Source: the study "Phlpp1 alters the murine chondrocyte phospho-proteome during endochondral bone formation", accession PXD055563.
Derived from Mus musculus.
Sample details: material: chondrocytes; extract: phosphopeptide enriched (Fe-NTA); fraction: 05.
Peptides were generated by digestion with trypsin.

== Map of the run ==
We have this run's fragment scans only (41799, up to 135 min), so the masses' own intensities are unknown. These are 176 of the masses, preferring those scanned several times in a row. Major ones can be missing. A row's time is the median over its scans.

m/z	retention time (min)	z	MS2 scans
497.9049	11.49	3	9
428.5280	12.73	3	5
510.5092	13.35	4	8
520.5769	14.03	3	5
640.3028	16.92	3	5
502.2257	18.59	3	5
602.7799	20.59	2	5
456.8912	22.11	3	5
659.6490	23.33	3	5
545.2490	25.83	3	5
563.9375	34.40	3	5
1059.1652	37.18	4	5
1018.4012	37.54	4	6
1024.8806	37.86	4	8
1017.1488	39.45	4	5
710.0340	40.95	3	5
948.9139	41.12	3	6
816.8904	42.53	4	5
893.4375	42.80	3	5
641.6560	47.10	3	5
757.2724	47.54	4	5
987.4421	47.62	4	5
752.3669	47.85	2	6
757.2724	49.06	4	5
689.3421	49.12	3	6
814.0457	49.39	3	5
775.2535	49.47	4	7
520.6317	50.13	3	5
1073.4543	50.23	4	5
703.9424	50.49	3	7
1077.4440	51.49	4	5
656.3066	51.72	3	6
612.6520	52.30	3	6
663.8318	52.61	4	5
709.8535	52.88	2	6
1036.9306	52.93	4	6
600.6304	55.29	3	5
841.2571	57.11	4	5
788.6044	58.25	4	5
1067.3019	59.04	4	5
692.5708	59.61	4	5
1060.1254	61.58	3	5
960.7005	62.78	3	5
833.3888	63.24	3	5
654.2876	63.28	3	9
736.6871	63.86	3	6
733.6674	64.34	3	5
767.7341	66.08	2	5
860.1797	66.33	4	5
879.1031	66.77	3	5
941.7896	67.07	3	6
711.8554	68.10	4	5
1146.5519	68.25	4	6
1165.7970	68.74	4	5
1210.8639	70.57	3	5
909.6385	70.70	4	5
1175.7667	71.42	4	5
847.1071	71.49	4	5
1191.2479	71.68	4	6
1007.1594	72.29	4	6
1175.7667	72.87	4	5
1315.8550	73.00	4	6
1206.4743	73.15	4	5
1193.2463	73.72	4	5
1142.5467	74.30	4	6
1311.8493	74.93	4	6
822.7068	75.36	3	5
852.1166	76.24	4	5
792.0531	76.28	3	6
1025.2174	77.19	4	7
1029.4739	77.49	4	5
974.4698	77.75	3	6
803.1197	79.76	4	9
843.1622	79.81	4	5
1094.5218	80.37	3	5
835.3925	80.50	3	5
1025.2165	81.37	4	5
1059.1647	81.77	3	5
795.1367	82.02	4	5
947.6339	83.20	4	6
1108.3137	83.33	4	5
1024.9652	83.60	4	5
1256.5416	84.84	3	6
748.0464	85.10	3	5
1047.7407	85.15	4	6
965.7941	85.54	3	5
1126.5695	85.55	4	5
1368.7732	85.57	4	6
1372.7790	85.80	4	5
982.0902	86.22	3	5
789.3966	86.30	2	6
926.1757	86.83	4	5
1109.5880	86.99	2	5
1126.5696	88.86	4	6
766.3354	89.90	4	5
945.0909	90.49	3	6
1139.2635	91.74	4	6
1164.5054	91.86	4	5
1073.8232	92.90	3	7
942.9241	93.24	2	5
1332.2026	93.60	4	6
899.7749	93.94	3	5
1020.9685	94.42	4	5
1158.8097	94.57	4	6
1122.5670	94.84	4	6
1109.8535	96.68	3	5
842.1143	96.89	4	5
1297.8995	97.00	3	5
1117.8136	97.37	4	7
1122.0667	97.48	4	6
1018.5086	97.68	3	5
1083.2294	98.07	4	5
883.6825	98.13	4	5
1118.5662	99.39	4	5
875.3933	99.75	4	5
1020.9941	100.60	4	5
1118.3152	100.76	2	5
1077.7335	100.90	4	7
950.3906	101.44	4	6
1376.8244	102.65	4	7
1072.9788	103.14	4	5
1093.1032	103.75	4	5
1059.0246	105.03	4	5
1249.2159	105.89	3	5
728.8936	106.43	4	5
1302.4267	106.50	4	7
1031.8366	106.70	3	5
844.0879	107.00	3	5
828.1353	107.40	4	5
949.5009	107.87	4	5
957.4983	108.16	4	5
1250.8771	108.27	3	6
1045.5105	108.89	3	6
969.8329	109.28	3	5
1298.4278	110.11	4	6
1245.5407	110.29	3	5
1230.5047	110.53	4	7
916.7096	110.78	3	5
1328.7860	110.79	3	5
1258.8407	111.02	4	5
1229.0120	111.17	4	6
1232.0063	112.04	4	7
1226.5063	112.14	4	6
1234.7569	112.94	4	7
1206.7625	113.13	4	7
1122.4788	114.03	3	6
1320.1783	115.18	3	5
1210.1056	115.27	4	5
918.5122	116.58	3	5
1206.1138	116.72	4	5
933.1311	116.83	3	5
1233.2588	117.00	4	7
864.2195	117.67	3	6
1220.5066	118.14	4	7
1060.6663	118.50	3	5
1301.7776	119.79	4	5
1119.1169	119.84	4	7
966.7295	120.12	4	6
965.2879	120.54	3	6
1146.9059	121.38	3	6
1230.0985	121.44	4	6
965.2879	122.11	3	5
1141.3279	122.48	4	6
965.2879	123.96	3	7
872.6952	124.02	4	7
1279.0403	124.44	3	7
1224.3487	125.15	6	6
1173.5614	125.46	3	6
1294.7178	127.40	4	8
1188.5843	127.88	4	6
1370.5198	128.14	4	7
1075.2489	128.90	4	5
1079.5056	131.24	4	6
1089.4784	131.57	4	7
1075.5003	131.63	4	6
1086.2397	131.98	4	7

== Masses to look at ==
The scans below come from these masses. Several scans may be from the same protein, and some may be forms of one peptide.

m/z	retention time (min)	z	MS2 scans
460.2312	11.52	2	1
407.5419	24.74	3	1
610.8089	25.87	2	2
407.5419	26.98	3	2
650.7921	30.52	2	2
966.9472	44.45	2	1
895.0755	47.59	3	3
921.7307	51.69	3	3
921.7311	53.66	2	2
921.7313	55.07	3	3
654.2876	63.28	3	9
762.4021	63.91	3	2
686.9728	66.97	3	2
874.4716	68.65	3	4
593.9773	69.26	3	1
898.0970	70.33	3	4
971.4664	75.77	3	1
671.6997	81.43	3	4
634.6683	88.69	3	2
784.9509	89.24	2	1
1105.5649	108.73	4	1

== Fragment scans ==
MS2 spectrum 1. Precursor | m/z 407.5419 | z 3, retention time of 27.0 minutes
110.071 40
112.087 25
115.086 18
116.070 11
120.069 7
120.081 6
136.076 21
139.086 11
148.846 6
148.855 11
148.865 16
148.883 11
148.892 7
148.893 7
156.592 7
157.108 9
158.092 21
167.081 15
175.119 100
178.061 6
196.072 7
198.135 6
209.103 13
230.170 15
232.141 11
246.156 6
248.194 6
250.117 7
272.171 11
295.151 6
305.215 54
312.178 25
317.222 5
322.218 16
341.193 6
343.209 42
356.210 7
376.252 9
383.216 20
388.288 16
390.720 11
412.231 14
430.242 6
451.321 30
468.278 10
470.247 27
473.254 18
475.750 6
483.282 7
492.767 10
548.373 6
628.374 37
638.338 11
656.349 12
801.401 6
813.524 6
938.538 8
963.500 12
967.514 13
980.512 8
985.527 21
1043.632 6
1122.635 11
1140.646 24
Peptide: (+304.21)-YSRS(+79.97)PAR - 0.90; or (+304.21)-YS(+79.97)RSPAR - 0.10
These differ only in where the modification sits.
Source protein: CLK4-associating serine/arginine rich protein (Clasrp, Q8CFC7)
Marked peaks (first sequence):
immonium R-NH3 112.087
immonium Y 136.076
y1-H2O 157.108
y1-NH3 158.092
y1 175.119
y2 246.156
tag ion 305.215
y3 343.209
b3++ 356.210
b4-H3PO4++ 390.720
y4-H3PO4 412.231
b1 468.278

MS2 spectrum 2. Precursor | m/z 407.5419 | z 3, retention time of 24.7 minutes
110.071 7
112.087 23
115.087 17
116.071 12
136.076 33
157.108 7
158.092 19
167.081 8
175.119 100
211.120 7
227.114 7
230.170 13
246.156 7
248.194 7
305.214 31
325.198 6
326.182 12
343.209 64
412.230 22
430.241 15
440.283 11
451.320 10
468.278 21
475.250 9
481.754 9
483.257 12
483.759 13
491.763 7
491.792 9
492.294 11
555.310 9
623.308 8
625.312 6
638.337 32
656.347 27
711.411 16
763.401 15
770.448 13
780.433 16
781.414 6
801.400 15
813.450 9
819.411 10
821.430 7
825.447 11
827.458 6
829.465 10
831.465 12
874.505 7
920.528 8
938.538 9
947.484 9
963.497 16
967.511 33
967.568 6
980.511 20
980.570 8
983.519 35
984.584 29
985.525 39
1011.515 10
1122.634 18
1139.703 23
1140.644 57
Same precursor as scan 1, but 2 min earlier. The peaks in common include scan 1's b1, y1, y2 and y3.
Peptide: (+304.21)-YSRS(+79.97)PAR - 0.98
Source protein: CLK4-associating serine/arginine rich protein (Clasrp, Q8CFC7)
Marked peaks:
immonium R-NH3 112.087
immonium Y 136.076
y1-H2O 157.108
y1-NH3 158.092
y1 175.119
y2 246.156
tag ion 305.214
y3-H2O 325.198
y3-NH3 326.182
y3 343.209
y4-H3PO4 412.230
a1 440.283
b1 468.278
b2 555.310
b3 711.411
b4-H3PO4 780.433

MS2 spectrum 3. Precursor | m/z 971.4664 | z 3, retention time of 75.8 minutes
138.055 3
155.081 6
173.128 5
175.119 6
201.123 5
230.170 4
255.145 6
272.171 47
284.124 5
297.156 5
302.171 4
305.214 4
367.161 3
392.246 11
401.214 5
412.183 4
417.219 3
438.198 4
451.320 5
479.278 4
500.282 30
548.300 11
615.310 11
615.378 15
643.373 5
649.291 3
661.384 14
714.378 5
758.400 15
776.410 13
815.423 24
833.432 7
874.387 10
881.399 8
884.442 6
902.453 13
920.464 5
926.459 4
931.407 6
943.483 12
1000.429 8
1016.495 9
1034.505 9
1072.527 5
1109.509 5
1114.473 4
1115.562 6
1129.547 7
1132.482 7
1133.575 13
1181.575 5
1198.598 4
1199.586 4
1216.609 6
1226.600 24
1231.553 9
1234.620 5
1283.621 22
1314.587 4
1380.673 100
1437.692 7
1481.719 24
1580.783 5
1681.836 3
Peptide: (+304.21)-SSS(+79.97)IDGSNVTVTPGPGEQTVDVEPR - 0.95
Source protein: Transcriptional-regulating factor 1 (Trerf1, Q8BXJ2)
Marked peaks:
int. PG 155.081
int. VT-CO 173.128
y1 175.119
int. VT 201.123
y2-NH3 255.145
y2 272.171
int. PGE 284.124
int. TVT 302.171
tag ion 305.214
b1 392.246
y3 401.214
int. PGEQ 412.183
int. PGPGE 438.198
b2 479.278
y4 500.282
b3-H3PO4 548.300
y5 615.310
b4-H3PO4 661.384
y6 714.378
b5-H3PO4 776.410
y7 815.423
b6-H3PO4 833.432
b5 874.387
b7-H3PO4 920.464
y8-NH3 926.459
b6 931.407
y8 943.483
b7-H2O 1000.429
b8-H3PO4 1034.505
y9 1072.527
b8-H2O 1114.473
y10 1129.547
b8 1132.482
b9-H3PO4 1133.575
y11 1226.600
b9 1231.553
b10-H3PO4 1234.620
y12 1283.621
b10-H2O 1314.587
y13 1380.673
y14 1481.719
y15 1580.783
y16 1681.836

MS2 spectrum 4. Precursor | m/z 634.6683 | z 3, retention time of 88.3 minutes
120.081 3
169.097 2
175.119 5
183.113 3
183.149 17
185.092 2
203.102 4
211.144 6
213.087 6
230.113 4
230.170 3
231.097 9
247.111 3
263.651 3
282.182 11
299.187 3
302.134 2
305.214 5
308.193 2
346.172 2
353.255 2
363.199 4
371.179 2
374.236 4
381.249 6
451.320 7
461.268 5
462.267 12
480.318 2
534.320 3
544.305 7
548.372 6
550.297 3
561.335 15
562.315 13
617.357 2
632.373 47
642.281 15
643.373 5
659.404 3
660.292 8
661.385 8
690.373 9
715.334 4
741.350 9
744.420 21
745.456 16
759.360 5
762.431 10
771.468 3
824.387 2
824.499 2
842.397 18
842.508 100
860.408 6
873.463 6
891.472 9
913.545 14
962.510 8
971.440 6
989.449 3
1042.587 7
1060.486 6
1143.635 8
Peptide: (+304.21)-S(+79.97)STVTEAPIAVVTSR - 0.70; or (+304.21)-SS(+79.97)TVTEAPIAVVTSR - 0.25
These differ only in where the modification sits.
Source protein: Serine/threonine-protein kinase Nek9 (Nek9, Q8K1R7)
Marked peaks (first sequence):
int. AP 169.097
y1 175.119
int. PI-CO 183.149
int. TE-CO 203.102
int. PI 211.144
int. TE-H2O 213.087
int. TE 231.097
int. API 282.182
int. TEA 302.134
tag ion 305.214
y3-NH3 346.172
y3 363.199
int. PIAV 381.249
b2-H3PO4 461.268
y4 462.267
int. PIAVV 480.318
y5-NH3 544.305
y5 561.335
b3-H3PO4 562.315
y6 632.373
b3-H2O 642.281
b3 660.292
b4-H3PO4 661.385
b4-H2O 741.350
y7 745.456
b4 759.360
b5-H3PO4 762.431
y8-H2O 824.499
b5-H2O 842.397
y8 842.508
b5 860.408
b6-H3PO4 891.472
y9 913.545
b7-H3PO4 962.510
b6-H2O 971.440
b6 989.449
y10 1042.587
b7 1060.486
y11 1143.635

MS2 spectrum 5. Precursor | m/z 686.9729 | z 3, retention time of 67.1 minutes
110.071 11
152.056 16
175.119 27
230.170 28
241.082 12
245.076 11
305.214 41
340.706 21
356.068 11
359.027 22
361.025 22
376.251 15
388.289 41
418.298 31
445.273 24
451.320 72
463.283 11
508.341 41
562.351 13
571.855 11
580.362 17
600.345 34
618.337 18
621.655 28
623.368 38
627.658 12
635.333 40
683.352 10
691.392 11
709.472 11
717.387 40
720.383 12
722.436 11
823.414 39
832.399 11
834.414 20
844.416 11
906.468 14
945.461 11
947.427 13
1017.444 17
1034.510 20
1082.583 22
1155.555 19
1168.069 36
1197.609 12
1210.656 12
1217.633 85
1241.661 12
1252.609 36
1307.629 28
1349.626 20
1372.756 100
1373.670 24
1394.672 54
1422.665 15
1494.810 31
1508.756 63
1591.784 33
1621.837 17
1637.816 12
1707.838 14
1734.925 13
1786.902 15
Peptide: (+304.21)-AS(+79.97)PS(+79.97)PPSHTDGAMLAR - 0.85
Source protein: Serine/threonine-protein kinase ULK1 (Ulk1, O70405)
Marked peaks:
immonium H 110.071
y1 175.119
tag ion 305.214
b1 376.251
b2-H3PO4 445.273
y6 618.337
y8 834.414
y11 1155.555
y12 1252.609

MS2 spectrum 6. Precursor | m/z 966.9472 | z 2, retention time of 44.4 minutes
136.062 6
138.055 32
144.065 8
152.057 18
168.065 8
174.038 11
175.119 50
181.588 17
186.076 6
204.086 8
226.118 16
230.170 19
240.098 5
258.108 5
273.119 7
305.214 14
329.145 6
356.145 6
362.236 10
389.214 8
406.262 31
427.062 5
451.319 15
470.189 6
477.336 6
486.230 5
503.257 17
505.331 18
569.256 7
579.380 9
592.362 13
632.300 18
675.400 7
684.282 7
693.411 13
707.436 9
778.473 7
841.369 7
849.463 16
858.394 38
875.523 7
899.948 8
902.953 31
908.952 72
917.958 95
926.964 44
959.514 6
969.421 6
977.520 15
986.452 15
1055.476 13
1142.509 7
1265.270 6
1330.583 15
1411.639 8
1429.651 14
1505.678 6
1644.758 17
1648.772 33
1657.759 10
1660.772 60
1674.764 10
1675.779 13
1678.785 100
Peptide: (+304.21)-TVSTSS(+79.97)QPEENVDR - 0.95; or (+304.21)-TVSTS(+79.97)SQPEENVDR - 0.05
These differ only in where the modification sits.
Source protein: Tyrosine-protein kinase ABL2 (Abl2, Q4JIM5)
Marked peaks (first sequence):
y1 175.119
int. QP 226.118
y2-NH3 273.119
tag ion 305.214
int. NVD 329.145
int. PEE 356.145
y3 389.214
b1 406.262
int. PEEN 470.189
a2 477.336
y4-NH3 486.230
y4 503.257
b2 505.331
int. PEENV 569.256
b3 592.362
y5 632.300
b4-H2O 675.400
int. PEENVD 684.282
b4 693.411
y7-NH3 841.369
b6-H3PO4 849.463
y7 858.394
precursor-H3PO4++ 917.958
y8-NH3 969.421
b7-H3PO4 977.520
y8 986.452
y9-H3PO4 1055.476
y10-H3PO4 1142.509
y12-H3PO4 1330.583
y13-H3PO4 1429.651

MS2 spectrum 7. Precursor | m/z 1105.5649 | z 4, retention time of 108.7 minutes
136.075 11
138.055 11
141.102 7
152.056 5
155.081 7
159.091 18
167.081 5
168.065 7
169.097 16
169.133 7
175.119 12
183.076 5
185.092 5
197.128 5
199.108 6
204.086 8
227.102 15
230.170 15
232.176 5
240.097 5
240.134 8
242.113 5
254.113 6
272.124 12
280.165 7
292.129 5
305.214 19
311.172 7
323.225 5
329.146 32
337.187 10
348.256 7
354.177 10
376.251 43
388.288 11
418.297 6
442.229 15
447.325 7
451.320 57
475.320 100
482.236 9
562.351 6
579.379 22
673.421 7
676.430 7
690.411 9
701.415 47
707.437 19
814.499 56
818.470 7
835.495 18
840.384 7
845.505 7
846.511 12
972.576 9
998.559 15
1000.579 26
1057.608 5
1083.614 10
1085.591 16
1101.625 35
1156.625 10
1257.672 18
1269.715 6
Peptide: (+304.21)-AVPEIWTPAGQQSSTT(+79.97)PVLGPSSTANSITASYQQQK(+304.21) - 0.25; or (+304.21)-AVPEIWTPAGQQSS(+79.97)TTPVLGPSSTANSITASYQQQK(+304.21) - 0.10; or (+304.21)-AVPEIWTPAGQQS(+79.97)STTPVLGPSSTANSITASYQQQK(+304.21) - 0.10; or (+304.21)-AVPEIWTPAGQQSSTTPVLGPS(+79.97)STANSITASYQQQK(+304.21) - 0.10
These differ only in where the modification sits.
Source protein: Elongator complex protein 1 (Elp1, Q7TT37), if the peptide is right
Marked peaks (first sequence):
immonium Y 136.075
int. PA-CO 141.102
int. GP 155.081
immonium W 159.091
int. PS-H2O 167.081
int. PA 169.097
int. VP-CO 169.133
int. PS 185.092
int. VP 197.128
int. TP 199.108
int. PE 227.102
int. GPS 242.113
int. PSS-H2O 254.113
int. PSS 272.124
int. YQ 292.129
tag ion 305.214
int. GPSS 329.146
a1 348.256
int. PAGQ 354.177
b1 376.251
a2 447.325
y1 451.320
b2 475.320
int. PAGQQ 482.236
y2-NH3 562.351
y2 579.379
a4 673.421
y3-NH3 690.411
b4 701.415
y3 707.437
b5 814.499
y4-NH3 818.470
y4 835.495
y5 998.559
b6 1000.579
b7-H2O 1083.614
y6 1085.591
b7 1101.625
y7 1156.625
y8 1257.672
b9 1269.715

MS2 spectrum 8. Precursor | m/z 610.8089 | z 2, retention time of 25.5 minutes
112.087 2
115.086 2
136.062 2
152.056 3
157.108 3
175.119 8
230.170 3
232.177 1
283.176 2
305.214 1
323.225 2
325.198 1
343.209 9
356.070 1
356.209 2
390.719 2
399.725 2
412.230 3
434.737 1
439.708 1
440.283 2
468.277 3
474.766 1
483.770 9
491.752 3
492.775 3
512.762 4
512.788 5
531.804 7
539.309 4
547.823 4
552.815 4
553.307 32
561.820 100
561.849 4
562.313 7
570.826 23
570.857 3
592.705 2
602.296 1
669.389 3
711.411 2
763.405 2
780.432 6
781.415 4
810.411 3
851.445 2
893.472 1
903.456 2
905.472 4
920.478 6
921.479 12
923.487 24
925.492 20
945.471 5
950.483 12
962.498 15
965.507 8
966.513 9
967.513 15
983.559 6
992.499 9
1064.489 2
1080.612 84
Same neutral mass as scan 1, at another charge, but 2 min earlier. Recurring here: that scan's b1, y1 and y3.
Peptide: (+304.21)-YSRS(+79.97)PAR - 0.90
Source protein: CLK4-associating serine/arginine rich protein (Clasrp, Q8CFC7)
Marked peaks:
immonium R-NH3 112.087
y1-H2O 157.108
y1 175.119
tag ion 305.214
y3-H2O 325.198
y3 343.209
b4-H3PO4++ 390.719
y4-H3PO4 412.230
b4++ 439.708
a1 440.283
b1 468.277
b6-H3PO4++ 474.766
precursor-H3PO4++ 561.820
precursor-NH3++ 602.296
b3 711.411
b4-H3PO4 780.432

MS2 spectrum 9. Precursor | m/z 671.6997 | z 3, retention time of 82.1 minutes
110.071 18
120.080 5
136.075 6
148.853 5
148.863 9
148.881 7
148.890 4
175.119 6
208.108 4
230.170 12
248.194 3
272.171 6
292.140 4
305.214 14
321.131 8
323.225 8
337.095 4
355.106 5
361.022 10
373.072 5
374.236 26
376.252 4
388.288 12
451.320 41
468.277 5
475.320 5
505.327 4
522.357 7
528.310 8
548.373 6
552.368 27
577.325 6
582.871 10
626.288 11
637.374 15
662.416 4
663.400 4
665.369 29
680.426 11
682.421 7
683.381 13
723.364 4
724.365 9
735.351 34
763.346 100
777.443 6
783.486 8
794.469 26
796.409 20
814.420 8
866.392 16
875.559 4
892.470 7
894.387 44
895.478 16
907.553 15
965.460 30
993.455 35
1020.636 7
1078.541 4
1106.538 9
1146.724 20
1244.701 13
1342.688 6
Peptide: (+304.21)-S(+79.97)PGHMVILNQTK(+304.21) - 0.99
Source protein: SAFB-like transcription modulator (Sltm, Q8CH25)
Marked peaks:
immonium H 110.071
int. PGH 292.140
tag ion 305.214
y1 451.320
b3-H3PO4 528.310
y2 552.368
b3 626.288
y3-H2O 662.416
y3-NH3 663.400
b4-H3PO4 665.369
y3 680.426
a4 735.351
b4 763.346
y4-NH3 777.443
y4 794.469
b5-H3PO4 796.409
a5 866.392
b5 894.387
b6-H3PO4 895.478
y5 907.553
a6 965.460
b6 993.455
y6 1020.636
a7 1078.541
b7 1106.538

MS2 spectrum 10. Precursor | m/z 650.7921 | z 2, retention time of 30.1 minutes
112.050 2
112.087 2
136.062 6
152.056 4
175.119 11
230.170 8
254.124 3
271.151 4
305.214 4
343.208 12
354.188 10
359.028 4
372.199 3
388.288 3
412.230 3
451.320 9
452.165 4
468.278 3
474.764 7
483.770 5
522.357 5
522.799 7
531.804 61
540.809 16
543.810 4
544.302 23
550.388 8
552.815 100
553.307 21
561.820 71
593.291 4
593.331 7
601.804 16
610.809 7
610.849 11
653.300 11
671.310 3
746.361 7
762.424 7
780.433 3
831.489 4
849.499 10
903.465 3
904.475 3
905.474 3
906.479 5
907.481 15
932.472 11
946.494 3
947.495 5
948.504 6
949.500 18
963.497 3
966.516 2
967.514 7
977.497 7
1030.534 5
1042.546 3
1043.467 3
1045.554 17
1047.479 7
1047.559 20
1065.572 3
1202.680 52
Relative to scan 1, the neutral mass is about 79.97 Da heavier. The peaks in common include scan 1's b1, y1 and y3.
Peptide: (+304.21)-YS(+79.97)RS(+79.97)PAR - 0.85
Source protein: CLK4-associating serine/arginine rich protein (Clasrp, Q8CFC7)
Marked peaks:
immonium R-NH3 112.087
y1 175.119
tag ion 305.214
y3 343.208
y4-H3PO4 412.230
b1 468.278
precursor-H3PO4++ 601.804

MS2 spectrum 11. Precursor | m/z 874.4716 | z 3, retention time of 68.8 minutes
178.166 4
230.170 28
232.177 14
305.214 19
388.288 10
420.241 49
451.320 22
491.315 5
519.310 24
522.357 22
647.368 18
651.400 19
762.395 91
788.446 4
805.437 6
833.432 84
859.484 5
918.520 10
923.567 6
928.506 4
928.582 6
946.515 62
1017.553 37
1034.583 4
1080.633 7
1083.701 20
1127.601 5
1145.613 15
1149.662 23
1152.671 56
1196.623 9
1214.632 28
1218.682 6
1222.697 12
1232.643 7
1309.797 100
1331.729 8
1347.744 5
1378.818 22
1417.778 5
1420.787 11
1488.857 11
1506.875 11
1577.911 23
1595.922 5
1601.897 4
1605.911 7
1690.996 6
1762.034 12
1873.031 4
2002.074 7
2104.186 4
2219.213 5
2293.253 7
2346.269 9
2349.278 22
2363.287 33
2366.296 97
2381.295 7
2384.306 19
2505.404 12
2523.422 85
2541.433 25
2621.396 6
Peptide: (+304.21)-DVQDAIAQS(+79.97)PEK(+304.21)EAK(+304.21) - 0.99
Source protein: SAFB-like transcription modulator (Sltm, Q8CH25)
Marked peaks:
tag ion 305.214
b1 420.241
y1 451.320
a2 491.315
b2 519.310
y2 522.357
b3 647.368
y3 651.400
b4 762.395
int. PEK(+304.21)E 788.446
a5 805.437
b5 833.432
int. PEK(+304.21)EA 859.484
a6 918.520
b6-H2O 928.506
b6 946.515
b7 1017.553
y4 1083.701
b8-H2O 1127.601
b8 1145.613
b9-H3PO4 1214.632
y6 1309.797
y7-H3PO4 1378.818
y8-H3PO4 1506.875
y9-H3PO4 1577.911
y10-H3PO4 1690.996
y11-H3PO4 1762.034
b12-H3PO4 1873.031
b13-H3PO4 2002.074
y14-H3PO4 2104.186
precursor 2621.396

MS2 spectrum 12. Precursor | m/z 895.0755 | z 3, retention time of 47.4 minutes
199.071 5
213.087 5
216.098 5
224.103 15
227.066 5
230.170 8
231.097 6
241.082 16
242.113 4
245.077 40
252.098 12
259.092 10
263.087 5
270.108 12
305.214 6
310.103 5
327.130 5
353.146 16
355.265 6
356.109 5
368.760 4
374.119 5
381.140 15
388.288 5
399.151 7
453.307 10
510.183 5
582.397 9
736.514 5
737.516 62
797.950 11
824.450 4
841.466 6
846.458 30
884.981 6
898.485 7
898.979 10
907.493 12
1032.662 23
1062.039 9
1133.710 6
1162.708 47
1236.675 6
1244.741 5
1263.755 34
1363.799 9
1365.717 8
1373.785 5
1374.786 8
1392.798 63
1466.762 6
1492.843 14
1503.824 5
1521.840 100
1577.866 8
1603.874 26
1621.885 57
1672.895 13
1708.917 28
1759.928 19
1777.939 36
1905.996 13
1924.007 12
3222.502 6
Peptide: (+304.21)-K(+304.21)PAQETEETS(+79.97)SQESAEED - 0.55; or (+304.21)-K(+304.21)PAQETEETSSQES(+79.97)AEED - 0.30; or (+304.21)-K(+304.21)PAQETEET(+79.97)SSQESAEED - 0.15
These differ only in where the modification sits.
Source protein: High mobility group protein HMGI-C (Hmga2, P52927)
Marked peaks (first sequence):
int. ET-H2O 213.087
int. SQ 216.098
int. ET 231.097
int. EE-H2O 241.082
y2-H2O 245.077
int. EE 259.092
y2 263.087
tag ion 305.214
y3-H2O 374.119
b3++ 453.307
b1 737.516
b10-H3PO4++ 846.458
b14-H3PO4++ 1062.039
b5 1162.708
b6 1263.755
b7-H2O 1374.786
b7 1392.798
b8-H2O 1503.824
b8 1521.840

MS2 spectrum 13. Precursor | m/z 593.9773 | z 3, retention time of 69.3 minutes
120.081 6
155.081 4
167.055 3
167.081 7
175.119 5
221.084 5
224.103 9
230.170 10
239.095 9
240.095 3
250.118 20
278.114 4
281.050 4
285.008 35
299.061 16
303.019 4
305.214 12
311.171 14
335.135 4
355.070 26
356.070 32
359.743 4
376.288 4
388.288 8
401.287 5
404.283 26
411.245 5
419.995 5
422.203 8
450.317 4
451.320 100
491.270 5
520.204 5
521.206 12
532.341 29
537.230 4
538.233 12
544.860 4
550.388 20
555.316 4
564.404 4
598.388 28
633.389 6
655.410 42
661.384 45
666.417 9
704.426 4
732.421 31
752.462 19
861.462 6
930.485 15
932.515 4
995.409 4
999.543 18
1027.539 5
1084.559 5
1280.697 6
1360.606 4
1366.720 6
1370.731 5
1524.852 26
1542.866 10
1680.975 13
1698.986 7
Peptide: (+304.21)-VQEAES(+79.97)PGFK(+304.21) - 0.99
Source protein: Sodium-dependent phosphate transporter 2 (Slc20a2, Q80UP8)
Marked peaks:
immonium F 120.081
int. PG 155.081
tag ion 305.214
a1 376.288
b1 404.283
y5-H3PO4++ 411.245
y1 451.320
b2 532.341
y2 598.388
a3 633.389
y3 655.410
b3 661.384
a4 704.426
b4 732.421
y4 752.462
b5 861.462
b6-H3PO4 930.485
b7-H3PO4 1027.539
b8-H3PO4 1084.559

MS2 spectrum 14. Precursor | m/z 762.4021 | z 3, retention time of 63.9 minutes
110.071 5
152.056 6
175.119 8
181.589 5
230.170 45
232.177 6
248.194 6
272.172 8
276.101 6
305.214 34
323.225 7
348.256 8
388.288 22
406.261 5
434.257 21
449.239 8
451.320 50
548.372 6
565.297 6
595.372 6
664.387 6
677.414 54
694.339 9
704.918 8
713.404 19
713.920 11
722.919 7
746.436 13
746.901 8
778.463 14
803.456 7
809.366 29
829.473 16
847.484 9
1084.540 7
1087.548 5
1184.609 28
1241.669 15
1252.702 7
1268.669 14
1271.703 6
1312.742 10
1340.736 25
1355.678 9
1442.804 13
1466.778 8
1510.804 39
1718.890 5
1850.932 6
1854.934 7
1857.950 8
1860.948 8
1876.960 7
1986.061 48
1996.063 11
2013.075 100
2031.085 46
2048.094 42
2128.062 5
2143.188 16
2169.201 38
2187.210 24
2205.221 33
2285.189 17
Peptide: (+304.21)-EMEDK(+304.21)VTS(+79.97)PEK(+304.21) - 0.95
Source protein: cAMP-regulated phosphoprotein 19 (Arpp19, P56212)
Marked peaks:
tag ion 305.214
a1 406.261
b1 434.257
y1 451.320
b2 565.297
y3 677.414
b3 694.339
y4-H3PO4 746.436
b4 809.366
y5-H3PO4 847.484
b5 1241.669
a6 1312.742
b6 1340.736
b8-H3PO4 1510.804
precursor 2285.189

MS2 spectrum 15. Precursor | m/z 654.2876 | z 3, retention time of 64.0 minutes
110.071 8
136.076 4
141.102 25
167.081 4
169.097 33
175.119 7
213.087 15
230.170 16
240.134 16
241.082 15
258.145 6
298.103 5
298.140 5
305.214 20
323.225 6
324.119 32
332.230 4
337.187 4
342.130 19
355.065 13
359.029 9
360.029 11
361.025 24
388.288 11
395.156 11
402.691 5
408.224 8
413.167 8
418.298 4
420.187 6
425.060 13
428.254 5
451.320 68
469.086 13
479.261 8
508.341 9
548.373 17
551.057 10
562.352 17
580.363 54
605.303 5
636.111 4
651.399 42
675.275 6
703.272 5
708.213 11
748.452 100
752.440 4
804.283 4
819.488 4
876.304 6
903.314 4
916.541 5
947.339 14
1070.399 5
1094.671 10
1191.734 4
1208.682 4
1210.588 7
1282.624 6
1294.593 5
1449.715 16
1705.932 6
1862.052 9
Peptide: no confident match

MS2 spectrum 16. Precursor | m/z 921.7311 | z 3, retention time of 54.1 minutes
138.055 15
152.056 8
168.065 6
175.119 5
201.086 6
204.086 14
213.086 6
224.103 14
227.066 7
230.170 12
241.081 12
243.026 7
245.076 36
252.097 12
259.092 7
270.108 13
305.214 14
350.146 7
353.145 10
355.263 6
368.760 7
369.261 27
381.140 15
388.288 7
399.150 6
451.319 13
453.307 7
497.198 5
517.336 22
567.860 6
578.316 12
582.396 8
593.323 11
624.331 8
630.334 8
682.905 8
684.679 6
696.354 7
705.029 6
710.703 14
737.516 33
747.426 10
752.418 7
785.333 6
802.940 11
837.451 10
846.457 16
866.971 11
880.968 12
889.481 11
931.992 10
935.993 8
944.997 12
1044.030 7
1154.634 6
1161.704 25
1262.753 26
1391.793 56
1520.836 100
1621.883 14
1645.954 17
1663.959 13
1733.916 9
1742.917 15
Peptide: (+304.21)-K(+304.21)PAQET(+79.97)EETSSQES(+79.97)AEED - 0.60; or (+304.21)-K(+304.21)PAQET(+79.97)EETSS(+79.97)QESAEED - 0.20
These differ only in where the modification sits.
Source protein: High mobility group protein HMGI-C (Hmga2, P52927), if the peptide is right
Marked peaks (first sequence):
y2-H2O 245.076
tag ion 305.214
b1++ 369.261
b3++ 453.307
b4++ 517.336
b1 737.516
b8-H3PO4++ 752.418
b9-H3PO4++ 802.940
b10-H3PO4++ 846.457

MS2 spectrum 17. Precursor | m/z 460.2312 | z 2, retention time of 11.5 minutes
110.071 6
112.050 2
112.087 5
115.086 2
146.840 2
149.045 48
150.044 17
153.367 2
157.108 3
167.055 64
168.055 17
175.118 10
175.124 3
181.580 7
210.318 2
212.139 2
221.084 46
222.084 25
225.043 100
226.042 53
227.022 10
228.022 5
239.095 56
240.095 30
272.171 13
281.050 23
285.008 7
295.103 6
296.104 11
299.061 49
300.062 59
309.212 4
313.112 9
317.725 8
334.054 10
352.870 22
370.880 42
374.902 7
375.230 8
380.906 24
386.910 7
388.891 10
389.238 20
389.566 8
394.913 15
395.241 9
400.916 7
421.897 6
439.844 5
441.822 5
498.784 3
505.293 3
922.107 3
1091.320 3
Peptide: unknown

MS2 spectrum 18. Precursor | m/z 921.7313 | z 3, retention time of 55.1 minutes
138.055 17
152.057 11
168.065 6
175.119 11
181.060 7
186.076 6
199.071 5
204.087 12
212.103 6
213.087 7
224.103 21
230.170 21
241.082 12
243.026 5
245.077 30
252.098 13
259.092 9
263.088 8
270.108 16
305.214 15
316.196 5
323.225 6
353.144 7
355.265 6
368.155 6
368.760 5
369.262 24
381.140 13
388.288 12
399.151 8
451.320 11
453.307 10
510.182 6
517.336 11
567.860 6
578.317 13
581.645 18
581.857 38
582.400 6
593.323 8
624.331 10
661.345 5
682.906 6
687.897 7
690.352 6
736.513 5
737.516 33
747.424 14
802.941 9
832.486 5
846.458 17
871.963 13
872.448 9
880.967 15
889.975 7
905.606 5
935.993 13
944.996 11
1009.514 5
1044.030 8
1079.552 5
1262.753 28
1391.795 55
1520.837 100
Peptide: (+304.21)-K(+304.21)PAQET(+79.97)EETSSQES(+79.97)AEED - 0.80; or (+304.21)-K(+304.21)PAQETEET(+79.97)SSQES(+79.97)AEED - 0.10
These differ only in where the modification sits.
Source protein: High mobility group protein HMGI-C (Hmga2, P52927)
Marked peaks (first sequence):
y2-H2O 245.077
y2 263.088
tag ion 305.214
b1++ 369.262
b3++ 453.307
b4++ 517.336
b5++ 581.857
b7-H3PO4++ 687.897
b1 737.516
b9-H3PO4++ 802.941
b10-H3PO4++ 846.458
b11-H3PO4++ 889.975
b3 905.606

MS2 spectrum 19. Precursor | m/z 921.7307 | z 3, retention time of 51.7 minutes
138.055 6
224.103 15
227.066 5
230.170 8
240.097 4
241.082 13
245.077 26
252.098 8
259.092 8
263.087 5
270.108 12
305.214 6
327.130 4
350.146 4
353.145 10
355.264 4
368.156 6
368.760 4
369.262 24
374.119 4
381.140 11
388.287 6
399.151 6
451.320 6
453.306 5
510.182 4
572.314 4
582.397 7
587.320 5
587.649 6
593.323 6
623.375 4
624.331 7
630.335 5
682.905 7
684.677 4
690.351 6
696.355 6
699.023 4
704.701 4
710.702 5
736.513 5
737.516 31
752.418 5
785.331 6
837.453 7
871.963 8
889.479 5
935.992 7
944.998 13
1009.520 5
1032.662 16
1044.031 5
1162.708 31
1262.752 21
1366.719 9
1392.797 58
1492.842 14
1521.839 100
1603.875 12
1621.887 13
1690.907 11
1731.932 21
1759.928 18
Peptide: (+304.21)-K(+304.21)PAQETEETS(+79.97)SQES(+79.97)AEED - 0.20; or (+304.21)-K(+304.21)PAQETEETS(+79.97)S(+79.97)QESAEED - 0.15; or (+304.21)-K(+304.21)PAQETEETSS(+79.97)QES(+79.97)AEED - 0.15; or (+304.21)-K(+304.21)PAQET(+79.97)EETSS(+79.97)QESAEED - 0.10
These differ only in where the modification sits.
Source protein: High mobility group protein HMGI-C (Hmga2, P52927), if the peptide is right
Marked peaks (first sequence):
int. EE-H2O 241.082
y2-H2O 245.077
int. EE 259.092
y2 263.087
tag ion 305.214
b1++ 369.262
y3-H2O 374.119
b3++ 453.306
b6-H2O++ 623.375
b1 737.516
b8-H2O++ 752.418
b5 1162.708
b7 1392.797
b8 1521.839

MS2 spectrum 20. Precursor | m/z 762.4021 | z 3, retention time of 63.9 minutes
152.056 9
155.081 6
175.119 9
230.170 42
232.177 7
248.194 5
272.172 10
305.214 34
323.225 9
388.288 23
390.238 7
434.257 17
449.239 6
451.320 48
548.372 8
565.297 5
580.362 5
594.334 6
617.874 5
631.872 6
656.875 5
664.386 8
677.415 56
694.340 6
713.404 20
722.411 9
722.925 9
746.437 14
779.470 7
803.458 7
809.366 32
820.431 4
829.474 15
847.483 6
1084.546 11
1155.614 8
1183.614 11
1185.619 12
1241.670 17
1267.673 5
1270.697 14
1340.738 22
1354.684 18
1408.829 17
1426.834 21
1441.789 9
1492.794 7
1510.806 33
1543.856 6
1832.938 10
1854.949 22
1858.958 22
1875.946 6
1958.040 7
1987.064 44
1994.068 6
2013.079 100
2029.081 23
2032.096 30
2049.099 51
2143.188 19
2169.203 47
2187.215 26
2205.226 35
Same precursor as scan 14 and at about the same time. Shared peaks include scan 14's b1, b2, b3, b4, b5, b6, y1 and y3.
Peptide: (+304.21)-EMEDK(+304.21)VTS(+79.97)PEK(+304.21) - 0.99
Source protein: cAMP-regulated phosphoprotein 19 (Arpp19, P56212)
Marked peaks:
tag ion 305.214
b1 434.257
y1 451.320
b2 565.297
y2 580.362
y3 677.415
b3 694.340
y4-H3PO4 746.437
b4 809.366
y5-H3PO4 847.483
b5 1241.670
b6 1340.738
b7 1441.789
b8-H3PO4 1510.806

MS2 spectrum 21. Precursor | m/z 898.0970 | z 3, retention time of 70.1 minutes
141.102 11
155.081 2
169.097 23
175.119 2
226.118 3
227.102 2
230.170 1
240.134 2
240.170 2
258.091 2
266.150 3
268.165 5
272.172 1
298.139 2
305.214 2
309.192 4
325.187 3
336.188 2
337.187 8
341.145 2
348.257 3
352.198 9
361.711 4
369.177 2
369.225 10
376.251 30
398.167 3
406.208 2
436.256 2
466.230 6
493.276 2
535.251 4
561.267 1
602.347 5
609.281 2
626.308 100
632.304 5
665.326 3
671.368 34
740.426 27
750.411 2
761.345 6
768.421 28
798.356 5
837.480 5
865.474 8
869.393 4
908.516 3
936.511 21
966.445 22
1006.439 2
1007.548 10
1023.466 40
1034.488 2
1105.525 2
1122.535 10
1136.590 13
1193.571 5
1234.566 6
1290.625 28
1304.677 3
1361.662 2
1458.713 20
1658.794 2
Peptide: (+304.21)-APES(+79.97)PPAAEPAPAVGPAGDPC(+57.02)PPR - 0.99
Source protein: Polymerase (RNA) II (DNA directed) polypeptide M (Polr2m, A0A3B2WBC6)
Marked peaks:
int. PA-CO 141.102
int. GP 155.081
int. PA 169.097
y1 175.119
int. GPA 226.118
int. PE 227.102
int. PAA 240.134
int. PC(+57.02) 258.091
int. PPA 266.150
int. PAV 268.165
y2 272.172
int. AEP 298.139
tag ion 305.214
int. PAVG 325.187
int. PPAA 337.187
int. PAGD 341.145
a1 348.257
y3-NH3 352.198
int. PAAE 369.177
y3 369.225
b1 376.251
int. PAPAV 436.256
int. PPAAE 466.230
int. PAPAVG 493.276
b3 602.347
y5-NH3 609.281
y5 626.308
b4-H3PO4 671.368
b5-H3PO4 768.421
y7 798.356
b6-H3PO4 865.474
y8 869.393
b7-H3PO4 936.511
y9 966.445
y10-NH3 1006.439
b8-H3PO4 1007.548
y10 1023.466
b7 1034.488
b8 1105.525
y11 1122.535
b9-H3PO4 1136.590
y12 1193.571
b9 1234.566
y13 1290.625
b11-H3PO4 1304.677
y14 1361.662
y15 1458.713
y17 1658.794

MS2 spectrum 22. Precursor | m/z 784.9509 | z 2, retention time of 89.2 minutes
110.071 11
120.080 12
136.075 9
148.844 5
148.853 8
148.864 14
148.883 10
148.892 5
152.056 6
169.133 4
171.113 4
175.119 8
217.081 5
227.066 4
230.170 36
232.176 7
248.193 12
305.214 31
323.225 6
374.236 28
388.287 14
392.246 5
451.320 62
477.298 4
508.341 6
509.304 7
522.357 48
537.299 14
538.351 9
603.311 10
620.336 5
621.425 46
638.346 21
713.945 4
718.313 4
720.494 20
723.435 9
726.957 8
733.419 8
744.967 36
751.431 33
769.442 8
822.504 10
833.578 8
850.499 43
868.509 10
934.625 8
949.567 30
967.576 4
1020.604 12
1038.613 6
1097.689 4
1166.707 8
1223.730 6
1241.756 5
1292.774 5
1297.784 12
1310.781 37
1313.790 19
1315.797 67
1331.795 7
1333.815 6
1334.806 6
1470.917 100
Peptide: (+304.21)-YS(+79.97)LTVAVK(+304.21) - 0.95
Source protein: Tyrosine-protein kinase ABL2 (Abl2, Q4JIM5) (or a close relative)
Marked peaks:
immonium Y 136.075
tag ion 305.214
y1 451.320
b2-H3PO4 537.299
y3 621.425
y4 720.494
b4-H3PO4 751.431
b5-H3PO4 850.499
y6 934.625
b7-H3PO4 1020.604

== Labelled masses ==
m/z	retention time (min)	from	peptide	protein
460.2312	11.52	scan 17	unlabelled	-
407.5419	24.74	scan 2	(+304.21)-YSRS(+79.97)PAR	Clasrp
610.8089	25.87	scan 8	(+304.21)-YSRS(+79.97)PAR	Clasrp
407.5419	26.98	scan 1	(+304.21)-YSRS(+79.97)PAR (site uncertain)	Clasrp
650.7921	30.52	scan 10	(+304.21)-YS(+79.97)RS(+79.97)PAR	Clasrp
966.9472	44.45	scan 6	(+304.21)-TVSTSS(+79.97)QPEENVDR (site uncertain)	Abl2
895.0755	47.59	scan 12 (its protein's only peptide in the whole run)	(+304.21)-K(+304.21)PAQETEETS(+79.97)SQESAEED (site uncertain)	Hmga2 (rests on one peptide)
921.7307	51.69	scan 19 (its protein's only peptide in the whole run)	(+304.21)-K(+304.21)PAQETEETS(+79.97)SQES(+79.97)AEED (only a guess)	Hmga2, if the peptide is right (rests on one peptide)
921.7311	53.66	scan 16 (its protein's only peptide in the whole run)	(+304.21)-K(+304.21)PAQET(+79.97)EETSSQES(+79.97)AEED (uncertain)	Hmga2, if the peptide is right (rests on one peptide)
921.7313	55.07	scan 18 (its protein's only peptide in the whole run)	(+304.21)-K(+304.21)PAQET(+79.97)EETSSQES(+79.97)AEED (site uncertain)	Hmga2 (rests on one peptide)
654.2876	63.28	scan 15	unlabelled	-
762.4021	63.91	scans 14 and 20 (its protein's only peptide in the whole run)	(+304.21)-EMEDK(+304.21)VTS(+79.97)PEK(+304.21)	Arpp19 (rests on one peptide)
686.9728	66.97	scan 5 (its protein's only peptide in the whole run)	(+304.21)-AS(+79.97)PS(+79.97)PPSHTDGAMLAR	Ulk1 (rests on one peptide)
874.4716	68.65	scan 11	(+304.21)-DVQDAIAQS(+79.97)PEK(+304.21)EAK(+304.21)	Sltm
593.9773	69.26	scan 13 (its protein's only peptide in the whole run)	(+304.21)-VQEAES(+79.97)PGFK(+304.21)	Slc20a2 (rests on one peptide)
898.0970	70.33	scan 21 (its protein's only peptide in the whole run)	(+304.21)-APES(+79.97)PPAAEPAPAVGPAGDPC(+57.02)PPR	Polr2m (rests on one peptide)
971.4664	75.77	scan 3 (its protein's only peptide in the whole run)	(+304.21)-SSS(+79.97)IDGSNVTVTPGPGEQTVDVEPR	Trerf1 (rests on one peptide)
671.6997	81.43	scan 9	(+304.21)-S(+79.97)PGHMVILNQTK(+304.21)	Sltm
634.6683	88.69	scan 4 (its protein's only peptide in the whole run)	(+304.21)-S(+79.97)STVTEAPIAVVTSR (site uncertain)	Nek9 (rests on one peptide)
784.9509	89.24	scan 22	(+304.21)-YS(+79.97)LTVAVK(+304.21)	Abl2 (or a close relative)
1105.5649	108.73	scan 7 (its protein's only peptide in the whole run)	(+304.21)-AVPEIWTPAGQQSSTT(+79.97)PVLGPSSTANSITASYQQQK(+304.21) (only a guess)	Elp1, if the peptide is right (rests on one peptide)

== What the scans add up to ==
- Scans 6 and 22: 2 peptides of Tyrosine-protein kinase ABL2 (Abl2, Q4JIM5). These scans cover residues 310-317 and 817-830 of its 1182 residues. 1 of the peptides could also come from a close relative.
- Scans 9 and 11: 2 peptides of SAFB-like transcription modulator (Sltm, Q8CH25). These scans cover residues 281-295 and 552-563 of its 1031 residues.